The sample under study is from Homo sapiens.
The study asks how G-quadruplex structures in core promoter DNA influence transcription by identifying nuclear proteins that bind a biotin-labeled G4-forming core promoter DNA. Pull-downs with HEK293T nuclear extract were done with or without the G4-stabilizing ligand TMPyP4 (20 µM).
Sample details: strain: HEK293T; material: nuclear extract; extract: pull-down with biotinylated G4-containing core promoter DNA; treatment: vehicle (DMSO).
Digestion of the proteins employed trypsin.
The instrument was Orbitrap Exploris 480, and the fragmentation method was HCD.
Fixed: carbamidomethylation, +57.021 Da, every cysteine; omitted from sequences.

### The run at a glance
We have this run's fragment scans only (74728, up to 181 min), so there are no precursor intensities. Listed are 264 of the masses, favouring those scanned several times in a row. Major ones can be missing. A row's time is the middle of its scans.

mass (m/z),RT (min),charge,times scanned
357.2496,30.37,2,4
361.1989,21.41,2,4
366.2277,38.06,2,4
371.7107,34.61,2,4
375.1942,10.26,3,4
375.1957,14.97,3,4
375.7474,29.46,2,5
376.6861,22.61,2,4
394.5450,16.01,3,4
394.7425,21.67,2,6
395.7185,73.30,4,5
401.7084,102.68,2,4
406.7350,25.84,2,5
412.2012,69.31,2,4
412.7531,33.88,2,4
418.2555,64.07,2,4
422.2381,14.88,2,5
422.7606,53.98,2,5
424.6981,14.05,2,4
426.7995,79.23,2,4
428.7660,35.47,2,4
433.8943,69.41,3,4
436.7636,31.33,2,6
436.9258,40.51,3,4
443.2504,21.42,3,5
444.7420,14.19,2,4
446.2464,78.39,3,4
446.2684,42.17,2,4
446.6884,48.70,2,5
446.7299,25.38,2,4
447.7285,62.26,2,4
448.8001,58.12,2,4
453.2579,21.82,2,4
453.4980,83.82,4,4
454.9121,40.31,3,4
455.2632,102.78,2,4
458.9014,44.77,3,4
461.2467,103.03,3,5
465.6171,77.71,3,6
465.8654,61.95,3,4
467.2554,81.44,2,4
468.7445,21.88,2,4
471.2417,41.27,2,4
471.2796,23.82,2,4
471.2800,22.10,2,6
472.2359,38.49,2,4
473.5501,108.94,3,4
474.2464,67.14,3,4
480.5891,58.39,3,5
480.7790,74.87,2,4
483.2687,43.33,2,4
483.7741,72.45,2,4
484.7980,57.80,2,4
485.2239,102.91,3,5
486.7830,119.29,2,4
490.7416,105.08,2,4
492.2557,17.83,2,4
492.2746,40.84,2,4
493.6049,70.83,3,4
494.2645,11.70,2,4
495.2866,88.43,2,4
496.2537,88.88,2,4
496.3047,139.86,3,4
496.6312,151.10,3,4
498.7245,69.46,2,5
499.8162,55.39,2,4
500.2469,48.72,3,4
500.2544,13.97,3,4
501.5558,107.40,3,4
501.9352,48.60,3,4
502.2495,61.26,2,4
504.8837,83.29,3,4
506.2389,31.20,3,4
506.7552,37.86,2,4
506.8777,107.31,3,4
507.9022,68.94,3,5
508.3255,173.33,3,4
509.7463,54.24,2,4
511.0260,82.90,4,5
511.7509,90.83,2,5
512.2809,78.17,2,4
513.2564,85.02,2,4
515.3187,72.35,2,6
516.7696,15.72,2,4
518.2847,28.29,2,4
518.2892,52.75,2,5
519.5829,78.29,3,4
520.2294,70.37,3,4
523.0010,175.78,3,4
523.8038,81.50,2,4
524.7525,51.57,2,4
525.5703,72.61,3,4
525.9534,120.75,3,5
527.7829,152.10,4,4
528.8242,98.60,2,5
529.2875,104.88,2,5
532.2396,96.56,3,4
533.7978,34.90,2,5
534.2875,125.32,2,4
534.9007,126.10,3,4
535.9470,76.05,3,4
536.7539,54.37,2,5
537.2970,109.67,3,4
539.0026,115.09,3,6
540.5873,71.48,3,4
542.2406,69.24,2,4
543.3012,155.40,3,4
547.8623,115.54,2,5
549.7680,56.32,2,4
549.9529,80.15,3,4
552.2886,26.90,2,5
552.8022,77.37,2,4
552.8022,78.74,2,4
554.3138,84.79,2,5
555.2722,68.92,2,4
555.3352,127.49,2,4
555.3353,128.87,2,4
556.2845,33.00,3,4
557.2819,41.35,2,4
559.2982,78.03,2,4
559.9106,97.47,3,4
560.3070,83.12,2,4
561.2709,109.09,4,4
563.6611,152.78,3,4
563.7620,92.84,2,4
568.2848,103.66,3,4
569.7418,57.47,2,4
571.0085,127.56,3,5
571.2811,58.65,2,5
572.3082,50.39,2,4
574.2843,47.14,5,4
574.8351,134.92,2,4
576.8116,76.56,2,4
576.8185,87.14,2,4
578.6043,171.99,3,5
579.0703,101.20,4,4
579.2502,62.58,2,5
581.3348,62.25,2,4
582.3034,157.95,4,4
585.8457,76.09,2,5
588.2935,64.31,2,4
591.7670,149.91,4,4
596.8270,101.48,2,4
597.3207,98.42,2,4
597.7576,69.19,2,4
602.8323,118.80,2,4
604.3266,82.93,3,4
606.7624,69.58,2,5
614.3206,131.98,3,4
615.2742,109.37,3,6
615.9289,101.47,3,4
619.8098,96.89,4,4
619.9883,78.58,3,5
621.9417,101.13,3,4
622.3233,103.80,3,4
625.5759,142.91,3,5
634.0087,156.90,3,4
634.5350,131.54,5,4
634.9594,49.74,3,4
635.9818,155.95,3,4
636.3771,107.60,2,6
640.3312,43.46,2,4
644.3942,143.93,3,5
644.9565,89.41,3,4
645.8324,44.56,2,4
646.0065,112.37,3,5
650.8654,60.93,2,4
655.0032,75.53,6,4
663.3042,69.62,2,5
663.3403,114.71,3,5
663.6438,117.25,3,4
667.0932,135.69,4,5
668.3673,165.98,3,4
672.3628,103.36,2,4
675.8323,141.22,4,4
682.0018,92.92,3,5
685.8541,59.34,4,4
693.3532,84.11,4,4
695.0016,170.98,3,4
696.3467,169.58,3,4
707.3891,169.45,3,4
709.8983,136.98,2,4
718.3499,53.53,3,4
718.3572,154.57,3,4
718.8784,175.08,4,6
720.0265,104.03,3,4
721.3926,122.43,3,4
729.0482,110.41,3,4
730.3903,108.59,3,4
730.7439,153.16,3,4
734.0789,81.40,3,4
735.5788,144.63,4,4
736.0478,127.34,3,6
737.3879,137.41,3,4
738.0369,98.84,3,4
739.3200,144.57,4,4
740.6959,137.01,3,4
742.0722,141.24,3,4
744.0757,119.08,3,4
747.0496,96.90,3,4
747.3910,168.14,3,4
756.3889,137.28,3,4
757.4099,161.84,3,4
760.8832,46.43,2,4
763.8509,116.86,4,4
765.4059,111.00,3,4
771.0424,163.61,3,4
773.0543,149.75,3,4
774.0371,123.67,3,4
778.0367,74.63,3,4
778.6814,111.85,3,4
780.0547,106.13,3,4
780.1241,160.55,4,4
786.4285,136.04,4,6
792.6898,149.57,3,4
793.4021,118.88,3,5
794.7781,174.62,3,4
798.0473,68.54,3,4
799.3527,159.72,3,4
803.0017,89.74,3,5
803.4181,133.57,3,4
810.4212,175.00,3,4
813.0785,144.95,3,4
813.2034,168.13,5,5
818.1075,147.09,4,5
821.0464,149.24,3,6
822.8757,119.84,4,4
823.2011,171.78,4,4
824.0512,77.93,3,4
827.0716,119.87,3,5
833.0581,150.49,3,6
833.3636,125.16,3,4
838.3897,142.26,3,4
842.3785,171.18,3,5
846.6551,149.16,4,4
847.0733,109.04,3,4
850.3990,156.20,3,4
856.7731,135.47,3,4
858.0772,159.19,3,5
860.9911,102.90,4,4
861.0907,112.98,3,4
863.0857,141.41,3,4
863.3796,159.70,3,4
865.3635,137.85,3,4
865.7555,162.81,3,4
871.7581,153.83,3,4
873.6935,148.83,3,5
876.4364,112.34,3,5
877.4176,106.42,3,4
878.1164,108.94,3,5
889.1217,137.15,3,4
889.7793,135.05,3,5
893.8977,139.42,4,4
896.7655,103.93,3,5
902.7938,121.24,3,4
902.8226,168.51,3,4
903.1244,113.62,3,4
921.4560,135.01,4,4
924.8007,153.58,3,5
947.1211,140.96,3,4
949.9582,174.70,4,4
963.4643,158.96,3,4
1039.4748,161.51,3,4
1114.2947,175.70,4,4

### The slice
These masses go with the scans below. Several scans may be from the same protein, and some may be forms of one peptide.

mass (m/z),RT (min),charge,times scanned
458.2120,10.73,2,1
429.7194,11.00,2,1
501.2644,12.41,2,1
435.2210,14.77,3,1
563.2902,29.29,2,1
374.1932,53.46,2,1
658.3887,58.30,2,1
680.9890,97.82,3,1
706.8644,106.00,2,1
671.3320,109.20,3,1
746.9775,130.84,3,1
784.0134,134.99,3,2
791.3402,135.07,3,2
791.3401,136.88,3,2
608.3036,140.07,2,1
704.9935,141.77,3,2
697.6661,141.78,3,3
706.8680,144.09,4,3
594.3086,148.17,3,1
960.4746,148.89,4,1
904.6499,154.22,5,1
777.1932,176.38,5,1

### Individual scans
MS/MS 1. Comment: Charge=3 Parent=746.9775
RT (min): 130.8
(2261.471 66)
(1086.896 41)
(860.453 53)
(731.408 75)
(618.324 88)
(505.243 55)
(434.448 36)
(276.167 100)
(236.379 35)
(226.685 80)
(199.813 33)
Best match: EEGSDIEDEDMEELLNDTR
Chance of being right: 0.90
Close rivals: n/a
Source protein: ATP-dependent RNA helicase DDX55 (DDX55, Q8NHQ9)
Fragment matches: 276.167 (y2), 505.243 (y4), 618.324 (y5), 731.408 (y6), 860.453 (y7)

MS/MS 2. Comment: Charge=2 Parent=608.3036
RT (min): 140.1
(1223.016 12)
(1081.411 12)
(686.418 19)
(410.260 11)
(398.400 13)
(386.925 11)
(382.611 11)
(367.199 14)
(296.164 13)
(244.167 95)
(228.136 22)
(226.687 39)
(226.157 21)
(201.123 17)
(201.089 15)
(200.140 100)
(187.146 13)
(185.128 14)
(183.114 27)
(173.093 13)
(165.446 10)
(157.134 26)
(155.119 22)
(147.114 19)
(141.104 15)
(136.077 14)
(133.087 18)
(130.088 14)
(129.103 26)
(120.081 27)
Best match: unassigned

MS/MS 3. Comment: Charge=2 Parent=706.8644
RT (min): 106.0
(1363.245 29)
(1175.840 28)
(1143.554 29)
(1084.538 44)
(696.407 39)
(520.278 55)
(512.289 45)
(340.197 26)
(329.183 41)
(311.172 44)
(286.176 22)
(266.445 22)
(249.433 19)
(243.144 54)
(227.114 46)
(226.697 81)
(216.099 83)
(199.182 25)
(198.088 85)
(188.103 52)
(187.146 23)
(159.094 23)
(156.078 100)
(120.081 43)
Best match: NTIEMQAITALAH
Chance of being right: 0.99
Close rivals: n/a
Source protein: GTP-binding protein 4 (GTPBP4, Q9BZE4)
Fragment matches: 156.078 (y1), 227.114 (y2), 340.197 (y3), 512.289 (y5), 696.407 (y7), 1084.538 (y10), 216.099 (b2), 329.183 (b3), 198.088 (b2-H2O), 311.172 (b3-H2O), 188.103 (a2), 286.176 (int. AIT)

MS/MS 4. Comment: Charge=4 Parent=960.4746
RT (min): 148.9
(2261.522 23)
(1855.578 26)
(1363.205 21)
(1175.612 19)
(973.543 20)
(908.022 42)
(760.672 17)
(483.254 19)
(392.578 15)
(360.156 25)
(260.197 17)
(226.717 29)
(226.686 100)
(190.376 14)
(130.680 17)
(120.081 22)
Best match: no confident match

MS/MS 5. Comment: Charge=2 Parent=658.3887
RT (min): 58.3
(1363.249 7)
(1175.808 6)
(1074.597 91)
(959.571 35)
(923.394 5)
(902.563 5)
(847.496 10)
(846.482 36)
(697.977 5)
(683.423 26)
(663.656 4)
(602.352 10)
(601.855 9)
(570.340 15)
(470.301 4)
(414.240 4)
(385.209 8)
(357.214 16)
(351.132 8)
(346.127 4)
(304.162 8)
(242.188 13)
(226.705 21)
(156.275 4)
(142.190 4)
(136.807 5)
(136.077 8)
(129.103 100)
Best match: KLIDAVGFSPLR
Chance of being right: 0.55
Close rivals: something unlisted [0.45]
Source protein: Chloride anion exchanger (SLC26A3, P40879), if the peptide is right
Fragment matches: 846.482 (y8), 1074.597 (y10), 242.188 (b2), 470.301 (b4), 414.240 (b8-NH3++)

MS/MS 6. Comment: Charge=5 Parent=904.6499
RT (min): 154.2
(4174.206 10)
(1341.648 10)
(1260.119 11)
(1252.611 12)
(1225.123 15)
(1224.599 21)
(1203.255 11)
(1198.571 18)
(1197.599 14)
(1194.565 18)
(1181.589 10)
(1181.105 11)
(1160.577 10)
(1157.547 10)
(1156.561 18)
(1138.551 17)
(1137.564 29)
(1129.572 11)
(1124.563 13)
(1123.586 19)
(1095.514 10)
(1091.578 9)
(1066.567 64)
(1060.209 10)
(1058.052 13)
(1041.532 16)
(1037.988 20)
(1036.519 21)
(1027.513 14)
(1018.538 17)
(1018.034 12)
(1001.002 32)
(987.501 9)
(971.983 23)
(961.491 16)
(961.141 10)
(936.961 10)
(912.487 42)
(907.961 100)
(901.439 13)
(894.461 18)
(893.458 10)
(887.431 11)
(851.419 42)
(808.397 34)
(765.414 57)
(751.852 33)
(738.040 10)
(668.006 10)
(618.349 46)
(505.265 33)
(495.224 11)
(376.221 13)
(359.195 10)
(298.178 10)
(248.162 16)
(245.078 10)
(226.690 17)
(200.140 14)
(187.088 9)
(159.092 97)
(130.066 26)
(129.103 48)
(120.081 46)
Best match: AKPGPQDTVERPFYDLWASDNPLDRPLVGQDEFFLEQTK
Chance of being right: 0.99
Close rivals: n/a
Source protein: Ribosome biogenesis protein NOP53 (NOP53, Q9NZM5)
Fragment matches: 248.162 (y2), 376.221 (y3), 505.265 (y4), 618.349 (y5), 765.414 (y6), 912.487 (y7), 1041.532 (y8), 1156.561 (y9), 1341.648 (y11), 961.491 (y16++), 1018.034 (y17++), 1066.567 (y18++), 1123.586 (y19++), 1181.105 (y20++), 1224.599 (y21++), 1260.119 (y22++), 200.140 (b2), 894.461 (b9), 851.419 (b15++), 907.961 (b16++), 1001.002 (b17++), 1036.519 (b18++), 1137.564 (b20++), 1194.565 (b21++), 1060.209 (b28+++), 1203.255 (b32+++), 129.103 (y1-H2O), 359.195 (y3-NH3), 1138.551 (y9-H2O), 1058.052 (y18-NH3++), 1027.513 (b18-H2O++), 245.078 (int. DE), 495.224 (int. PGPQD), 120.081 (imm(F)), 159.092 (imm(W)), 1018.538 (y17++ 13C)

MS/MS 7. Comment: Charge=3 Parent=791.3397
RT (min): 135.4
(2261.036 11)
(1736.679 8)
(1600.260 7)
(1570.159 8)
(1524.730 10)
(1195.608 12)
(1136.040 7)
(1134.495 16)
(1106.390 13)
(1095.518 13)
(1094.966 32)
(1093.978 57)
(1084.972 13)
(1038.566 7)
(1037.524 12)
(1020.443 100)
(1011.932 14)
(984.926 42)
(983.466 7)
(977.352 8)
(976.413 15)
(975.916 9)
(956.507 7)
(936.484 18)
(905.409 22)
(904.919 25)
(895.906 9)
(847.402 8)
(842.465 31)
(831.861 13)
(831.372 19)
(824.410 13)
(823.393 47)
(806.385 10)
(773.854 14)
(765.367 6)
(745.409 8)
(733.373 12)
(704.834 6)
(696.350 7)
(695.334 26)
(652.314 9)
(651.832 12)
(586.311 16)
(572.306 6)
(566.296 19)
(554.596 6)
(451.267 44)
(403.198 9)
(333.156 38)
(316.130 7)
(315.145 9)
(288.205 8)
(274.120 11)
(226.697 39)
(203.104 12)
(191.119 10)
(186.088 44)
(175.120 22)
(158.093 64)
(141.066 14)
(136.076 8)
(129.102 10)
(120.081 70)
Best match: NAFACFDEEATGTIQEDYLR, carrying a sodium ion in place of a proton (+21.982 Da) at an undetermined site
Chance of being right: 0.90
Close rivals: n/a
Source protein: Myosin regulatory light chain 12A (MYL12A, P19105) (or a close relative)
Fragment matches: 175.120 (y1), 288.205 (y2), 451.267 (y3), 566.296 (y4), 695.334 (y5), 823.393 (y6), 936.484 (y7), 1037.524 (y8), 1195.608 (y10), 773.854 (y13++), 831.372 (y14++), 904.919 (y15++), 984.926 (y16++), 1020.443 (y17++), 1093.978 (y18++), 186.088 (b2), 333.156 (b3), 977.352 (b8), 1106.390 (b9), 806.385 (y6-NH3), 403.198 (y6-H2O++), 895.906 (y15-H2O++), 975.916 (y16-H2O++), 976.413 (y16-NH3++), 1011.932 (y17-NH3++), 1084.972 (y18-H2O++), 315.145 (b3-H2O), 316.130 (b3-NH3), 158.093 (a2), 120.081 (imm(F)), 136.076 (imm(Y))

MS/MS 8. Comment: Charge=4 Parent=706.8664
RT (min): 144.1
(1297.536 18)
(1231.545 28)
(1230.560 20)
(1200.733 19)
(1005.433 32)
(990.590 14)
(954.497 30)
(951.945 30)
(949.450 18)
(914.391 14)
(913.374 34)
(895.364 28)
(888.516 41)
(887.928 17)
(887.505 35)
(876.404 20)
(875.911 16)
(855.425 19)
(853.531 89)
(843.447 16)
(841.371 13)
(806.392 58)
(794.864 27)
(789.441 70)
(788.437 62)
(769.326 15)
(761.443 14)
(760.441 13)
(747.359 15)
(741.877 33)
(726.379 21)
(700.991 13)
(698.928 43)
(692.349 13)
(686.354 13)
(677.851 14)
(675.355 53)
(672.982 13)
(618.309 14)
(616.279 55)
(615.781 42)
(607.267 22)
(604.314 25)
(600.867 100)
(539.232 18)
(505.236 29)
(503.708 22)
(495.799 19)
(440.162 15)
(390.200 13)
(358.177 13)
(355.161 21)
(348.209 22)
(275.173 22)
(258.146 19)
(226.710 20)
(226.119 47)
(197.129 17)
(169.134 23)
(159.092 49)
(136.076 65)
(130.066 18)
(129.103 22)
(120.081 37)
Best match: (ac)-MEHVTEGSWESLPVPLHPQVLGALR
Chance of being right: 0.90
Close rivals: n/a
Source protein: ATP-dependent RNA helicase DDX55 (DDX55, Q8NHQ9)
Fragment matches: 853.531 (y8), 990.590 (y9), 495.799 (y9++), 1200.733 (y11), 600.867 (y11++), 698.928 (y13++), 440.162 (b3), 539.232 (b4), 769.326 (b6), 913.374 (b8), 895.364 (b8-H2O), 159.092 (imm(W))

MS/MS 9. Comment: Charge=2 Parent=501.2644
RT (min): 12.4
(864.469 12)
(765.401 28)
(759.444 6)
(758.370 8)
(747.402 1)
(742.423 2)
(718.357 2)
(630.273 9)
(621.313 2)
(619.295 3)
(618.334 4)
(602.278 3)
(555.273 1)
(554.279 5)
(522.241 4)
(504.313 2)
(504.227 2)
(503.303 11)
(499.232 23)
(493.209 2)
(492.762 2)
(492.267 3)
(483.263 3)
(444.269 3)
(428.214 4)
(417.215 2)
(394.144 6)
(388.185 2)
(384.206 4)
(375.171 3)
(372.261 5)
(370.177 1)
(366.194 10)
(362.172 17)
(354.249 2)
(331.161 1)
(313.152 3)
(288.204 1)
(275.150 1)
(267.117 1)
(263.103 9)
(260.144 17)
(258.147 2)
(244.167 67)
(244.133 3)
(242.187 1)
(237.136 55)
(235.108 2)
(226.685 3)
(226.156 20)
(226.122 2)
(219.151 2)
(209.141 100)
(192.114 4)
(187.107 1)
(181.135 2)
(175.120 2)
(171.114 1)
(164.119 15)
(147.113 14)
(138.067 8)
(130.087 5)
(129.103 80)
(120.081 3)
Best match: HVFDMKPK
Chance of being right: 0.99
Close rivals: n/a
Source protein: GTP-binding protein 4 (GTPBP4, Q9BZE4)
Fragment matches: 147.113 (y1), 244.167 (y2), 372.261 (y3), 503.303 (y4), 618.334 (y5), 765.401 (y6), 864.469 (y7), 237.136 (b2), 384.206 (b3), 499.232 (b4), 630.273 (b5), 758.370 (b6), 428.214 (b7++), 129.103 (y1-H2O), 130.087 (y1-NH3), 226.156 (y2-H2O), 354.249 (y3-H2O), 366.194 (b3-H2O), 209.141 (a2), 602.278 (a5), 492.267 (precursor-H2O++), 235.108 (int. FD-CO), 260.144 (int. MK), 263.103 (int. FD), 362.172 (int. VFD), 375.171 (int. DMK), 394.144 (int. FDM), 522.241 (int. FDMK), 120.081 (imm(F))

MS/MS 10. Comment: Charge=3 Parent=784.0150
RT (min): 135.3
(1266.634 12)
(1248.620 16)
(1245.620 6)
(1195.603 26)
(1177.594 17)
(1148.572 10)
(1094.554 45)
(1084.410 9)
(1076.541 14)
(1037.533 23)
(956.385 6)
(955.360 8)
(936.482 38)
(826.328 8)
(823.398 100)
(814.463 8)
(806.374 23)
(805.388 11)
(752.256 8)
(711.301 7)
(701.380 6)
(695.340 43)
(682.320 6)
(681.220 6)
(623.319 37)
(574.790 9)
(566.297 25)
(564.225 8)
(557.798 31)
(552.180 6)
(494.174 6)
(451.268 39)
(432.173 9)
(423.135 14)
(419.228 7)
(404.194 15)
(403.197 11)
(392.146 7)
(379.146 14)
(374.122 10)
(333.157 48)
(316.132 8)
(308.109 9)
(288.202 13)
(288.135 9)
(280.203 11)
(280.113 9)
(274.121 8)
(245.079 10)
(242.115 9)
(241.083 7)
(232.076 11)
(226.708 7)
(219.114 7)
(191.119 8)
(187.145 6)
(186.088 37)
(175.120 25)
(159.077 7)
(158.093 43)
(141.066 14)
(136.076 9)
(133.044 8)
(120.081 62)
Compared with scan 7, the neutral mass is about 21.97 Da lighter. The peaks in common include scan 7's y2, y3, y4, y5, y6, y7, y8 and y10. Shifted by that mass: that scan's b8 to 955.360, b9 to 1084.410.
Best match: NAFACFDEEATGTIQEDYLR
Chance of being right: 0.99
Close rivals: n/a
Source protein: Myosin regulatory light chain 12A (MYL12A, P19105) (or a close relative)
Fragment matches: 175.120 (y1), 288.202 (y2), 451.268 (y3), 566.297 (y4), 695.340 (y5), 823.398 (y6), 936.482 (y7), 1037.533 (y8), 1094.554 (y9), 1195.603 (y10), 1266.634 (y11), 186.088 (b2), 333.157 (b3), 404.194 (b4), 564.225 (b5), 711.301 (b6), 826.328 (b7), 955.360 (b8), 1084.410 (b9), 805.388 (y6-H2O), 806.374 (y6-NH3), 403.197 (y6-H2O++), 1076.541 (y9-H2O), 1177.594 (y10-H2O), 1248.620 (y11-H2O), 316.132 (b3-NH3), 158.093 (a2), 141.066 (int. TG-H2O), 159.077 (int. TG), 191.119 (int. AF-CO), 219.114 (int. AF), 232.076 (int. AC), 245.079 (int. DE), 280.113 (int. CF-CO), 308.109 (int. CF), 374.122 (int. DEE), 379.146 (int. FAC), 392.146 (int. FDE), 423.135 (int. CFD), 494.174 (int. ACFD), 552.180 (int. CFDE), 120.081 (imm(F)), 133.044 (imm(C(cam))), 136.076 (imm(Y))

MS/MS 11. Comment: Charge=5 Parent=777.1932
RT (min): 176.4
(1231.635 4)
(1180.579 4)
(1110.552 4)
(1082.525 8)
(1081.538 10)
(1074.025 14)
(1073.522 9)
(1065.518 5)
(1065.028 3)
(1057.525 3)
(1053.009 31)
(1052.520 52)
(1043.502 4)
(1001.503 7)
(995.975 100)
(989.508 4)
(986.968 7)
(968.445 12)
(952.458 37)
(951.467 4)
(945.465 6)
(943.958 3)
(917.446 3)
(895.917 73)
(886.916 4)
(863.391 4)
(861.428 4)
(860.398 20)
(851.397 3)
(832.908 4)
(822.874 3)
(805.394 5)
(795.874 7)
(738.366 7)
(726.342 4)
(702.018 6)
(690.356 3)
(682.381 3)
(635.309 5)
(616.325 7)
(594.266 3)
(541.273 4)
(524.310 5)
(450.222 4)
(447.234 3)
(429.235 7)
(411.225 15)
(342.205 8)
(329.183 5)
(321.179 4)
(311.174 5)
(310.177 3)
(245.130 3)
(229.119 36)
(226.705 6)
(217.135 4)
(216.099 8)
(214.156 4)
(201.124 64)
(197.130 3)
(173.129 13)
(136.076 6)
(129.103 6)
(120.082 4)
Best match: LSQILTDFPKLDDIHPFYADLMNILYDKDHYK
Chance of being right: 0.90
Close rivals: n/a
Source protein: GTP-binding protein 4 (GTPBP4, Q9BZE4)
Fragment matches: 310.177 (y2), 447.234 (y3), 690.356 (y5), 805.394 (y6), 968.445 (y7), 1081.538 (y8), 541.273 (y8++), 951.467 (y15++), 1073.522 (y17++), 201.124 (b2), 329.183 (b3), 129.103 (y1-H2O), 861.428 (y14-NH3++), 311.174 (b3-H2O), 173.129 (a2), 682.381 (int. PKLDDI), 120.082 (imm(F)), 136.076 (imm(Y)), 1074.025 (y17++ 13C)
Looks chimeric with: DIISIAEDEDLRVHFEESSK (3+, m/z 778.05): 229.119 (b2), 321.179 (y3), 342.205 (b3), 429.235 (b4), 450.222 (y4), 863.391 (y7)

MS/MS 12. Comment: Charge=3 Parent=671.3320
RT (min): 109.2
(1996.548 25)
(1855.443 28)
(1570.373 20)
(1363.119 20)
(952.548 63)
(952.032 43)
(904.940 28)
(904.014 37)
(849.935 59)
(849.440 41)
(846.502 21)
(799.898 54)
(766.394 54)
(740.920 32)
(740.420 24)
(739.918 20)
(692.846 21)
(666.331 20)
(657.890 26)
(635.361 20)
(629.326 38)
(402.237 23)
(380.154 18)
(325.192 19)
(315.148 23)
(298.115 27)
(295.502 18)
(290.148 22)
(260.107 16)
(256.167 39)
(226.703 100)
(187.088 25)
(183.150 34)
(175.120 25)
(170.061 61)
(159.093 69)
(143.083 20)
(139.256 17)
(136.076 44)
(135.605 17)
Best match: WQVVDTPGILDHPLEDR, carrying a sodium ion in place of a proton (+21.982 Da) at an undetermined site
Chance of being right: 0.40
Close rivals: something unlisted [0.60]
Source protein: GTP-binding protein 4 (GTPBP4, Q9BZE4), if the peptide is right
Fragment matches: 175.120 (y1), 290.148 (y2), 629.326 (y5), 766.394 (y6), 692.846 (y12++), 799.898 (y14++), 849.440 (y15++), 315.148 (b2), 904.940 (y16-NH3++), 298.115 (b2-NH3), 159.093 (imm(W)), 849.935 (y15++ 13C)

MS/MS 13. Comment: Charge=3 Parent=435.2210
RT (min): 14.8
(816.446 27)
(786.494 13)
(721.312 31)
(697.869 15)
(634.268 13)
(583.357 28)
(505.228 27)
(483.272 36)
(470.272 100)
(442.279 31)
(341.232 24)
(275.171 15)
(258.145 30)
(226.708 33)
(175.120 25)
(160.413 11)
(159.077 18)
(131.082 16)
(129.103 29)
Best match: RIAELSEDDQK
Chance of being right: 0.99
Close rivals: n/a
Source protein: GTP-binding protein 4 (GTPBP4, Q9BZE4)
Fragment matches: 275.171 (y2), 505.228 (y4), 634.268 (y5), 341.232 (b3), 470.272 (b4), 583.357 (b5), 129.103 (y1-H2O), 258.145 (y2-NH3), 442.279 (a4)

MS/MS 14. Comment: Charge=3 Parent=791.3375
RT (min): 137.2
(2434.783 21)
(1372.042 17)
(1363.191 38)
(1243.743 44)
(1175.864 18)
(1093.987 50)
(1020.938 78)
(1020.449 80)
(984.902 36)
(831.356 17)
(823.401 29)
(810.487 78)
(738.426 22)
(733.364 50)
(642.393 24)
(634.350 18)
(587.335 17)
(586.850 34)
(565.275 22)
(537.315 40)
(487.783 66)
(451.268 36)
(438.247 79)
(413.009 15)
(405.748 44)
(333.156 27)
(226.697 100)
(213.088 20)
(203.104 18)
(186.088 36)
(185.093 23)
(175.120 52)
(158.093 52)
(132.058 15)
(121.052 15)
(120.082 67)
Best match: NAFACFDEEATGTIQEDYLR, carrying a sodium ion in place of a proton (+21.982 Da) at an undetermined site
Chance of being right: 0.40
Close rivals: something unlisted [0.60]
Source protein: Myosin regulatory light chain 12A (MYL12A, P19105) (or a close relative), if the peptide is right
Fragment matches: 175.120 (y1), 451.268 (y3), 823.401 (y6), 831.356 (y14++), 984.902 (y16++), 1020.449 (y17++), 1093.987 (y18++), 186.088 (b2), 333.156 (b3), 158.093 (a2), 120.082 (imm(F))

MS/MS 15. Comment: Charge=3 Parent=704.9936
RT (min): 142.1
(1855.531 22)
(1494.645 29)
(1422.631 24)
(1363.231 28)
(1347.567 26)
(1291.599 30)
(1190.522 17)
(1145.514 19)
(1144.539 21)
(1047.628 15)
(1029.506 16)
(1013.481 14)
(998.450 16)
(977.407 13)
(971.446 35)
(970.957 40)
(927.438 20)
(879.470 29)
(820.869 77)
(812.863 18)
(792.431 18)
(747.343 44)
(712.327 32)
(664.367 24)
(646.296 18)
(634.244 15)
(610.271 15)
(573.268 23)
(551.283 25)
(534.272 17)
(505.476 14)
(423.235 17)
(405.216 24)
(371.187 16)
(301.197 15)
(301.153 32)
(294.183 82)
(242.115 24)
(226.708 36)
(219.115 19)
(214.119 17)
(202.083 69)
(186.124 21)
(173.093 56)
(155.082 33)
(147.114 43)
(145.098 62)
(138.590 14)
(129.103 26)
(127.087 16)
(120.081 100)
Best match: ATSNVFAMFDQSQIQEFK, carrying a sodium ion in place of a proton (+21.982 Da) at an undetermined site
Chance of being right: 0.90
Close rivals: n/a
Source protein: Myosin regulatory light chain 12A (MYL12A, P19105) (or a close relative)
Fragment matches: 147.114 (y1), 294.183 (y2), 551.283 (y4), 664.367 (y5), 792.431 (y6), 879.470 (y7), 1144.539 (y9), 1291.599 (y10), 646.296 (y10++), 1422.631 (y11), 747.343 (y12++), 820.869 (y13++), 927.438 (y15++), 970.957 (y16++), 173.093 (b2), 129.103 (y1-H2O), 405.216 (y3-H2O), 155.082 (b2-H2O), 242.115 (b3-H2O), 145.098 (a2), 186.124 (int. NV-CO), 202.083 (int. SN), 214.119 (int. NV), 219.115 (int. FA), 301.153 (int. SNV), 120.081 (imm(F))

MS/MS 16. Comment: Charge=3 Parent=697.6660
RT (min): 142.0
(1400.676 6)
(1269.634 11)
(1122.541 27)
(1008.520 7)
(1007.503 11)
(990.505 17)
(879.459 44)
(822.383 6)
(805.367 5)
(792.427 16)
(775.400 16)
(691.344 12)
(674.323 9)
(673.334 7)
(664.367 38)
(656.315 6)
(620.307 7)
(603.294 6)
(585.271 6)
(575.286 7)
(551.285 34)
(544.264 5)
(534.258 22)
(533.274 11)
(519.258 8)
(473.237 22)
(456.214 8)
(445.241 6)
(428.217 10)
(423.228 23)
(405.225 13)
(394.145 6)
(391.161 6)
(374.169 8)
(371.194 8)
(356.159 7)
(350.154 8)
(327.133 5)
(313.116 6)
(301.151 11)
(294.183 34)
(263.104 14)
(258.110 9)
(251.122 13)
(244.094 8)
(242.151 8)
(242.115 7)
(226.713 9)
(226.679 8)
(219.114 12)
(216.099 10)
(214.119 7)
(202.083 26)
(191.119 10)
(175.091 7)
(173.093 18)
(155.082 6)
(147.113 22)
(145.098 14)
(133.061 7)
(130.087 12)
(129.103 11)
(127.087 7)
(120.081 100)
Compared with scan 15, this peptide measures about 21.98 Da lighter. Shared peaks include scan 15's b2, y1, y2, y4, y5, y6 and y7. Shifted by that mass: scan 15's y9 to 1122.541.
Best match: ATSNVFAMFDQSQIQEFK
Chance of being right: 0.99
Close rivals: n/a
Source protein: Myosin regulatory light chain 12A (MYL12A, P19105) (or a close relative)
Fragment matches: 147.113 (y1), 294.183 (y2), 423.228 (y3), 551.285 (y4), 664.367 (y5), 792.427 (y6), 879.459 (y7), 1122.541 (y9), 173.093 (b2), 374.169 (b4), 473.237 (b5), 620.307 (b6), 691.344 (b7), 822.383 (b8), 129.103 (y1-H2O), 130.087 (y1-NH3), 533.274 (y4-H2O), 534.258 (y4-NH3), 775.400 (y6-NH3), 155.082 (b2-H2O), 242.115 (b3-H2O), 356.159 (b4-H2O), 456.214 (b5-NH3), 673.334 (b7-H2O), 674.323 (b7-NH3), 805.367 (b8-NH3), 145.098 (a2), 445.241 (a5), 191.119 (int. FA-CO), 202.083 (int. SN), 214.119 (int. NV), 216.099 (int. QS), 219.114 (int. FA), 242.151 (int. QI), 244.094 (int. DQ), 258.110 (int. QE), 263.104 (int. FD), 301.151 (int. SNV), 350.154 (int. FAM), 371.194 (int. IQE), 391.161 (int. FDQ), 394.145 (int. MFD), 120.081 (imm(F))

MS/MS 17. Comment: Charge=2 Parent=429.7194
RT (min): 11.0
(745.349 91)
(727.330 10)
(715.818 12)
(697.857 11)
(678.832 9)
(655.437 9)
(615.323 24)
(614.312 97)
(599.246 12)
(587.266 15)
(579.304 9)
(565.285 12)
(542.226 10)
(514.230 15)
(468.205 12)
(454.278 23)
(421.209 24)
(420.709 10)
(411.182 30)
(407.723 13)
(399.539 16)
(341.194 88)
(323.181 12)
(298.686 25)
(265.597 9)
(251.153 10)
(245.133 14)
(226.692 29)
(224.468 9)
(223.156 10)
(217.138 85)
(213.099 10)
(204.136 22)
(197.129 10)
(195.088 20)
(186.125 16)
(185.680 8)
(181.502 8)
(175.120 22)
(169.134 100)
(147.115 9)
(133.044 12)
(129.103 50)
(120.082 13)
Best match: IMCIHGK
Chance of being right: 0.99
Close rivals: n/a
Source protein: ATP-dependent RNA helicase DDX55 (DDX55, Q8NHQ9)
Fragment matches: 147.115 (y1), 204.136 (y2), 341.194 (y3), 454.278 (y4), 614.312 (y5), 745.349 (y6), 245.133 (b2), 129.103 (y1-H2O), 186.125 (y2-H2O), 217.138 (a2), 421.209 (precursor-NH3++), 195.088 (int. HG), 223.156 (int. IH-CO), 251.153 (int. IH), 411.182 (int. CIH), 468.205 (int. CIHG), 542.226 (int. MCIH), 133.044 (imm(C(cam)))

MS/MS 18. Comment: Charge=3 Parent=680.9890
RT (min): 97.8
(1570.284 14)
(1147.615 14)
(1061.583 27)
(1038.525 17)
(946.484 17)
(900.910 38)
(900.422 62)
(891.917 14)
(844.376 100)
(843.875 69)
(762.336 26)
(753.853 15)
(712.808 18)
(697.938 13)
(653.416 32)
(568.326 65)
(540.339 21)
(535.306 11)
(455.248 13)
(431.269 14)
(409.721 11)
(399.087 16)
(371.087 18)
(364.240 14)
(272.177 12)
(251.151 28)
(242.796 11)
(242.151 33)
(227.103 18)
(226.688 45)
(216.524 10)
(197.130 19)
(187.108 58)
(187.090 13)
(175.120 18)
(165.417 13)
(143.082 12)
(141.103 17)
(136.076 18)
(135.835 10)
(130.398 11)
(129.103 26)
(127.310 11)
Best match: AAVLYVMDLSEQCGHGLR with a sodium ion in place of a proton (+21.982 Da); the site is not settled
Chance of being right: 0.40
Close rivals: something unlisted [0.60]
Source protein: GTP-binding protein 4 (GTPBP4, Q9BZE4), if the peptide is right
Fragment matches: 175.120 (y1), 712.808 (y12++), 762.336 (y13++), 843.875 (y14++), 900.422 (y15++), 143.082 (b2), 242.151 (b3), 136.076 (imm(Y)), 844.376 (y14++ 13C)

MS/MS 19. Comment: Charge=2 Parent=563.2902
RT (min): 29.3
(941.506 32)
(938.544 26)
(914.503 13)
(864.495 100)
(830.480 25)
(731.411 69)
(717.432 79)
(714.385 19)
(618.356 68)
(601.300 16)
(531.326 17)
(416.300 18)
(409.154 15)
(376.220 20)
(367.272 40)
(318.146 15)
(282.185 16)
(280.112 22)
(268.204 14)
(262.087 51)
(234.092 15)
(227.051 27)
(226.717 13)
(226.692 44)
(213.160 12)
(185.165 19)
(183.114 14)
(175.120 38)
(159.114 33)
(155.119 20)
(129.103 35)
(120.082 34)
Best match: TCFVSDLKR
Chance of being right: 0.99
Close rivals: n/a
Source protein: Actin-related protein 10 (ACTR10, Q9NZ32)
Fragment matches: 175.120 (y1), 416.300 (y3), 531.326 (y4), 618.356 (y5), 717.432 (y6), 864.495 (y7), 262.087 (b2), 409.154 (b3), 234.092 (a2), 120.082 (imm(F))

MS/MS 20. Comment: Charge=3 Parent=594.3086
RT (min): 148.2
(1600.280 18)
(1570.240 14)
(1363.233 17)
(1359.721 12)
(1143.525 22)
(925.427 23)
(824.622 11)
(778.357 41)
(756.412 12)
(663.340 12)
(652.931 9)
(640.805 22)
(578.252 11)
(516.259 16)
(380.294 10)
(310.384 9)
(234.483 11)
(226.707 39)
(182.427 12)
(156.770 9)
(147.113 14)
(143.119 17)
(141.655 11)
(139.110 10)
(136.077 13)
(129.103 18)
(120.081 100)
Best match: RPFDFDFFAHLLQK
Chance of being right: 0.90
Close rivals: n/a
Source protein: Transcription factor TFIIIB component B'' homolog (BDP1, A6H8Y1)
Fragment matches: 147.113 (y1), 516.259 (b4), 663.340 (b5), 778.357 (b6), 925.427 (b7), 1143.525 (b9), 640.805 (b10++), 129.103 (y1-H2O), 120.081 (imm(F))

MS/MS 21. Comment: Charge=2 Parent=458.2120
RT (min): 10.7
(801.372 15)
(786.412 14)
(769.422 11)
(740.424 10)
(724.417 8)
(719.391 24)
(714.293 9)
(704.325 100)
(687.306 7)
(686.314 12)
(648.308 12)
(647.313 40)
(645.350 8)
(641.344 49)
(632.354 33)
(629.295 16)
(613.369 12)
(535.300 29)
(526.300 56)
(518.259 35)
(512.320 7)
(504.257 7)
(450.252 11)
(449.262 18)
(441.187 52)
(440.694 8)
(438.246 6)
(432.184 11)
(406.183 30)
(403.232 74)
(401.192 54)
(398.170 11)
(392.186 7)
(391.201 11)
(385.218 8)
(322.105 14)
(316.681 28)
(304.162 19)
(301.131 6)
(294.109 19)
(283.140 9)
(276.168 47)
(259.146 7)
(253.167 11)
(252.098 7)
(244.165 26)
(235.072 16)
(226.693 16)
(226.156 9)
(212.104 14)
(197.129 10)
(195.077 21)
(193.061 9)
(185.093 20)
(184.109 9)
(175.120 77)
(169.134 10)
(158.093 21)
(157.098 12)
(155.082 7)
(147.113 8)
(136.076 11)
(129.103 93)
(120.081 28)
Best match: NPGEDVER
Chance of being right: 0.99
Close rivals: n/a
Source protein: ATP-dependent RNA helicase DDX55 (DDX55, Q8NHQ9)
Fragment matches: 175.120 (y1), 304.162 (y2), 403.232 (y3), 518.259 (y4), 704.325 (y6), 801.372 (y7), 401.192 (y7++), 212.104 (b2), 398.170 (b4), 158.093 (y1-NH3), 385.218 (y3-H2O), 629.295 (y5-H2O), 686.314 (y6-H2O), 392.186 (y7-H2O++), 195.077 (b2-NH3), 252.098 (b3-NH3), 184.109 (a2)

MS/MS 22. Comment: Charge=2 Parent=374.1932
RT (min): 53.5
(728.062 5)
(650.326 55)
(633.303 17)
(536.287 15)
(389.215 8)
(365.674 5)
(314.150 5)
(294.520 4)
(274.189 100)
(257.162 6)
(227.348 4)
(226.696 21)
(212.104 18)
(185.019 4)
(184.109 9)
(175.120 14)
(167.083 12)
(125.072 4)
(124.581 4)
Best match: PGGFVDR
Chance of being right: 0.95
Close rivals: n/a
Source protein: Tudor-interacting repair regulator protein (NUDT16L1, Q9BRJ7)
Fragment matches: 175.120 (y1), 389.215 (y3), 536.287 (y4), 650.326 (y6), 212.104 (b3), 633.303 (y6-NH3), 184.109 (a3)

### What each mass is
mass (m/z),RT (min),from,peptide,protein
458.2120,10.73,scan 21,NPGEDVER,DDX55
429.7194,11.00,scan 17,IMCIHGK,DDX55
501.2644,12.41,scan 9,HVFDMKPK,GTPBP4
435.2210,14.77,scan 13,RIAELSEDDQK,GTPBP4
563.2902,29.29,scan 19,TCFVSDLKR,ACTR10
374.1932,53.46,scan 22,PGGFVDR,NUDT16L1
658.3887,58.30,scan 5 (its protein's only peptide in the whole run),KLIDAVGFSPLR (uncertain),"SLC26A3, if the peptide is right (rests on one peptide)"
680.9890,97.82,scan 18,"AAVLYVMDLSEQCGHGLR, carrying a sodium ion in place of a proton (+21.982 Da) at an undetermined site (only a guess)","GTPBP4, if the peptide is right"
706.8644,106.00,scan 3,NTIEMQAITALAH,GTPBP4
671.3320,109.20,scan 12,"WQVVDTPGILDHPLEDR, carrying a sodium ion in place of a proton (+21.982 Da) at an undetermined site (only a guess)","GTPBP4, if the peptide is right"
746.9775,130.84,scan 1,EEGSDIEDEDMEELLNDTR,DDX55
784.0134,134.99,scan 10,NAFACFDEEATGTIQEDYLR,MYL12A (or a close relative)
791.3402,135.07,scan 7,"NAFACFDEEATGTIQEDYLR, carrying a sodium ion in place of a proton (+21.982 Da) at an undetermined site",MYL12A (or a close relative)
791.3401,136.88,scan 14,NAFACFDEEATGTIQEDYLR with a sodium ion in place of a proton (+21.982 Da) (unlocalised) (only a guess),"MYL12A (or a close relative), if the peptide is right"
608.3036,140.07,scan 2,not assigned,-
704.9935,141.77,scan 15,"ATSNVFAMFDQSQIQEFK, carrying a sodium ion in place of a proton (+21.982 Da) at an undetermined site",MYL12A (or a close relative)
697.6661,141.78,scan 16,ATSNVFAMFDQSQIQEFK,MYL12A (or a close relative)
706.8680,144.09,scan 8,(ac)-MEHVTEGSWESLPVPLHPQVLGALR,DDX55
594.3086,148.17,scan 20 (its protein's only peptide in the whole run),RPFDFDFFAHLLQK,BDP1 (rests on one peptide)
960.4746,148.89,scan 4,not assigned,-
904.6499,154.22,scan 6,AKPGPQDTVERPFYDLWASDNPLDRPLVGQDEFFLEQTK,NOP53
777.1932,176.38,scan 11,LSQILTDFPKLDDIHPFYADLMNILYDKDHYK,GTPBP4

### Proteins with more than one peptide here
- Scans 1, 8, 17 and 21: 4 peptides of ATP-dependent RNA helicase DDX55 (DDX55, Q8NHQ9). These scans cover residues 1-25, 122-129, 296-302 and 541-559 of its 600 residues.
- Scans 3, 9, 11 and 13: 4 peptides of GTP-binding protein 4 (GTPBP4, Q9BZE4). These scans cover residues 62-93, 234-246, 295-305 and 612-619 of its 634 residues. Scans 12 and 18 may belong here too.
- Scans 7, 10, 15 and 16: 2 peptides of Myosin regulatory light chain 12A (MYL12A, P19105). These scans cover residues 17-34 and 104-123 of its 171 residues. Each could also come from a close relative. Scan 14 may belong here too.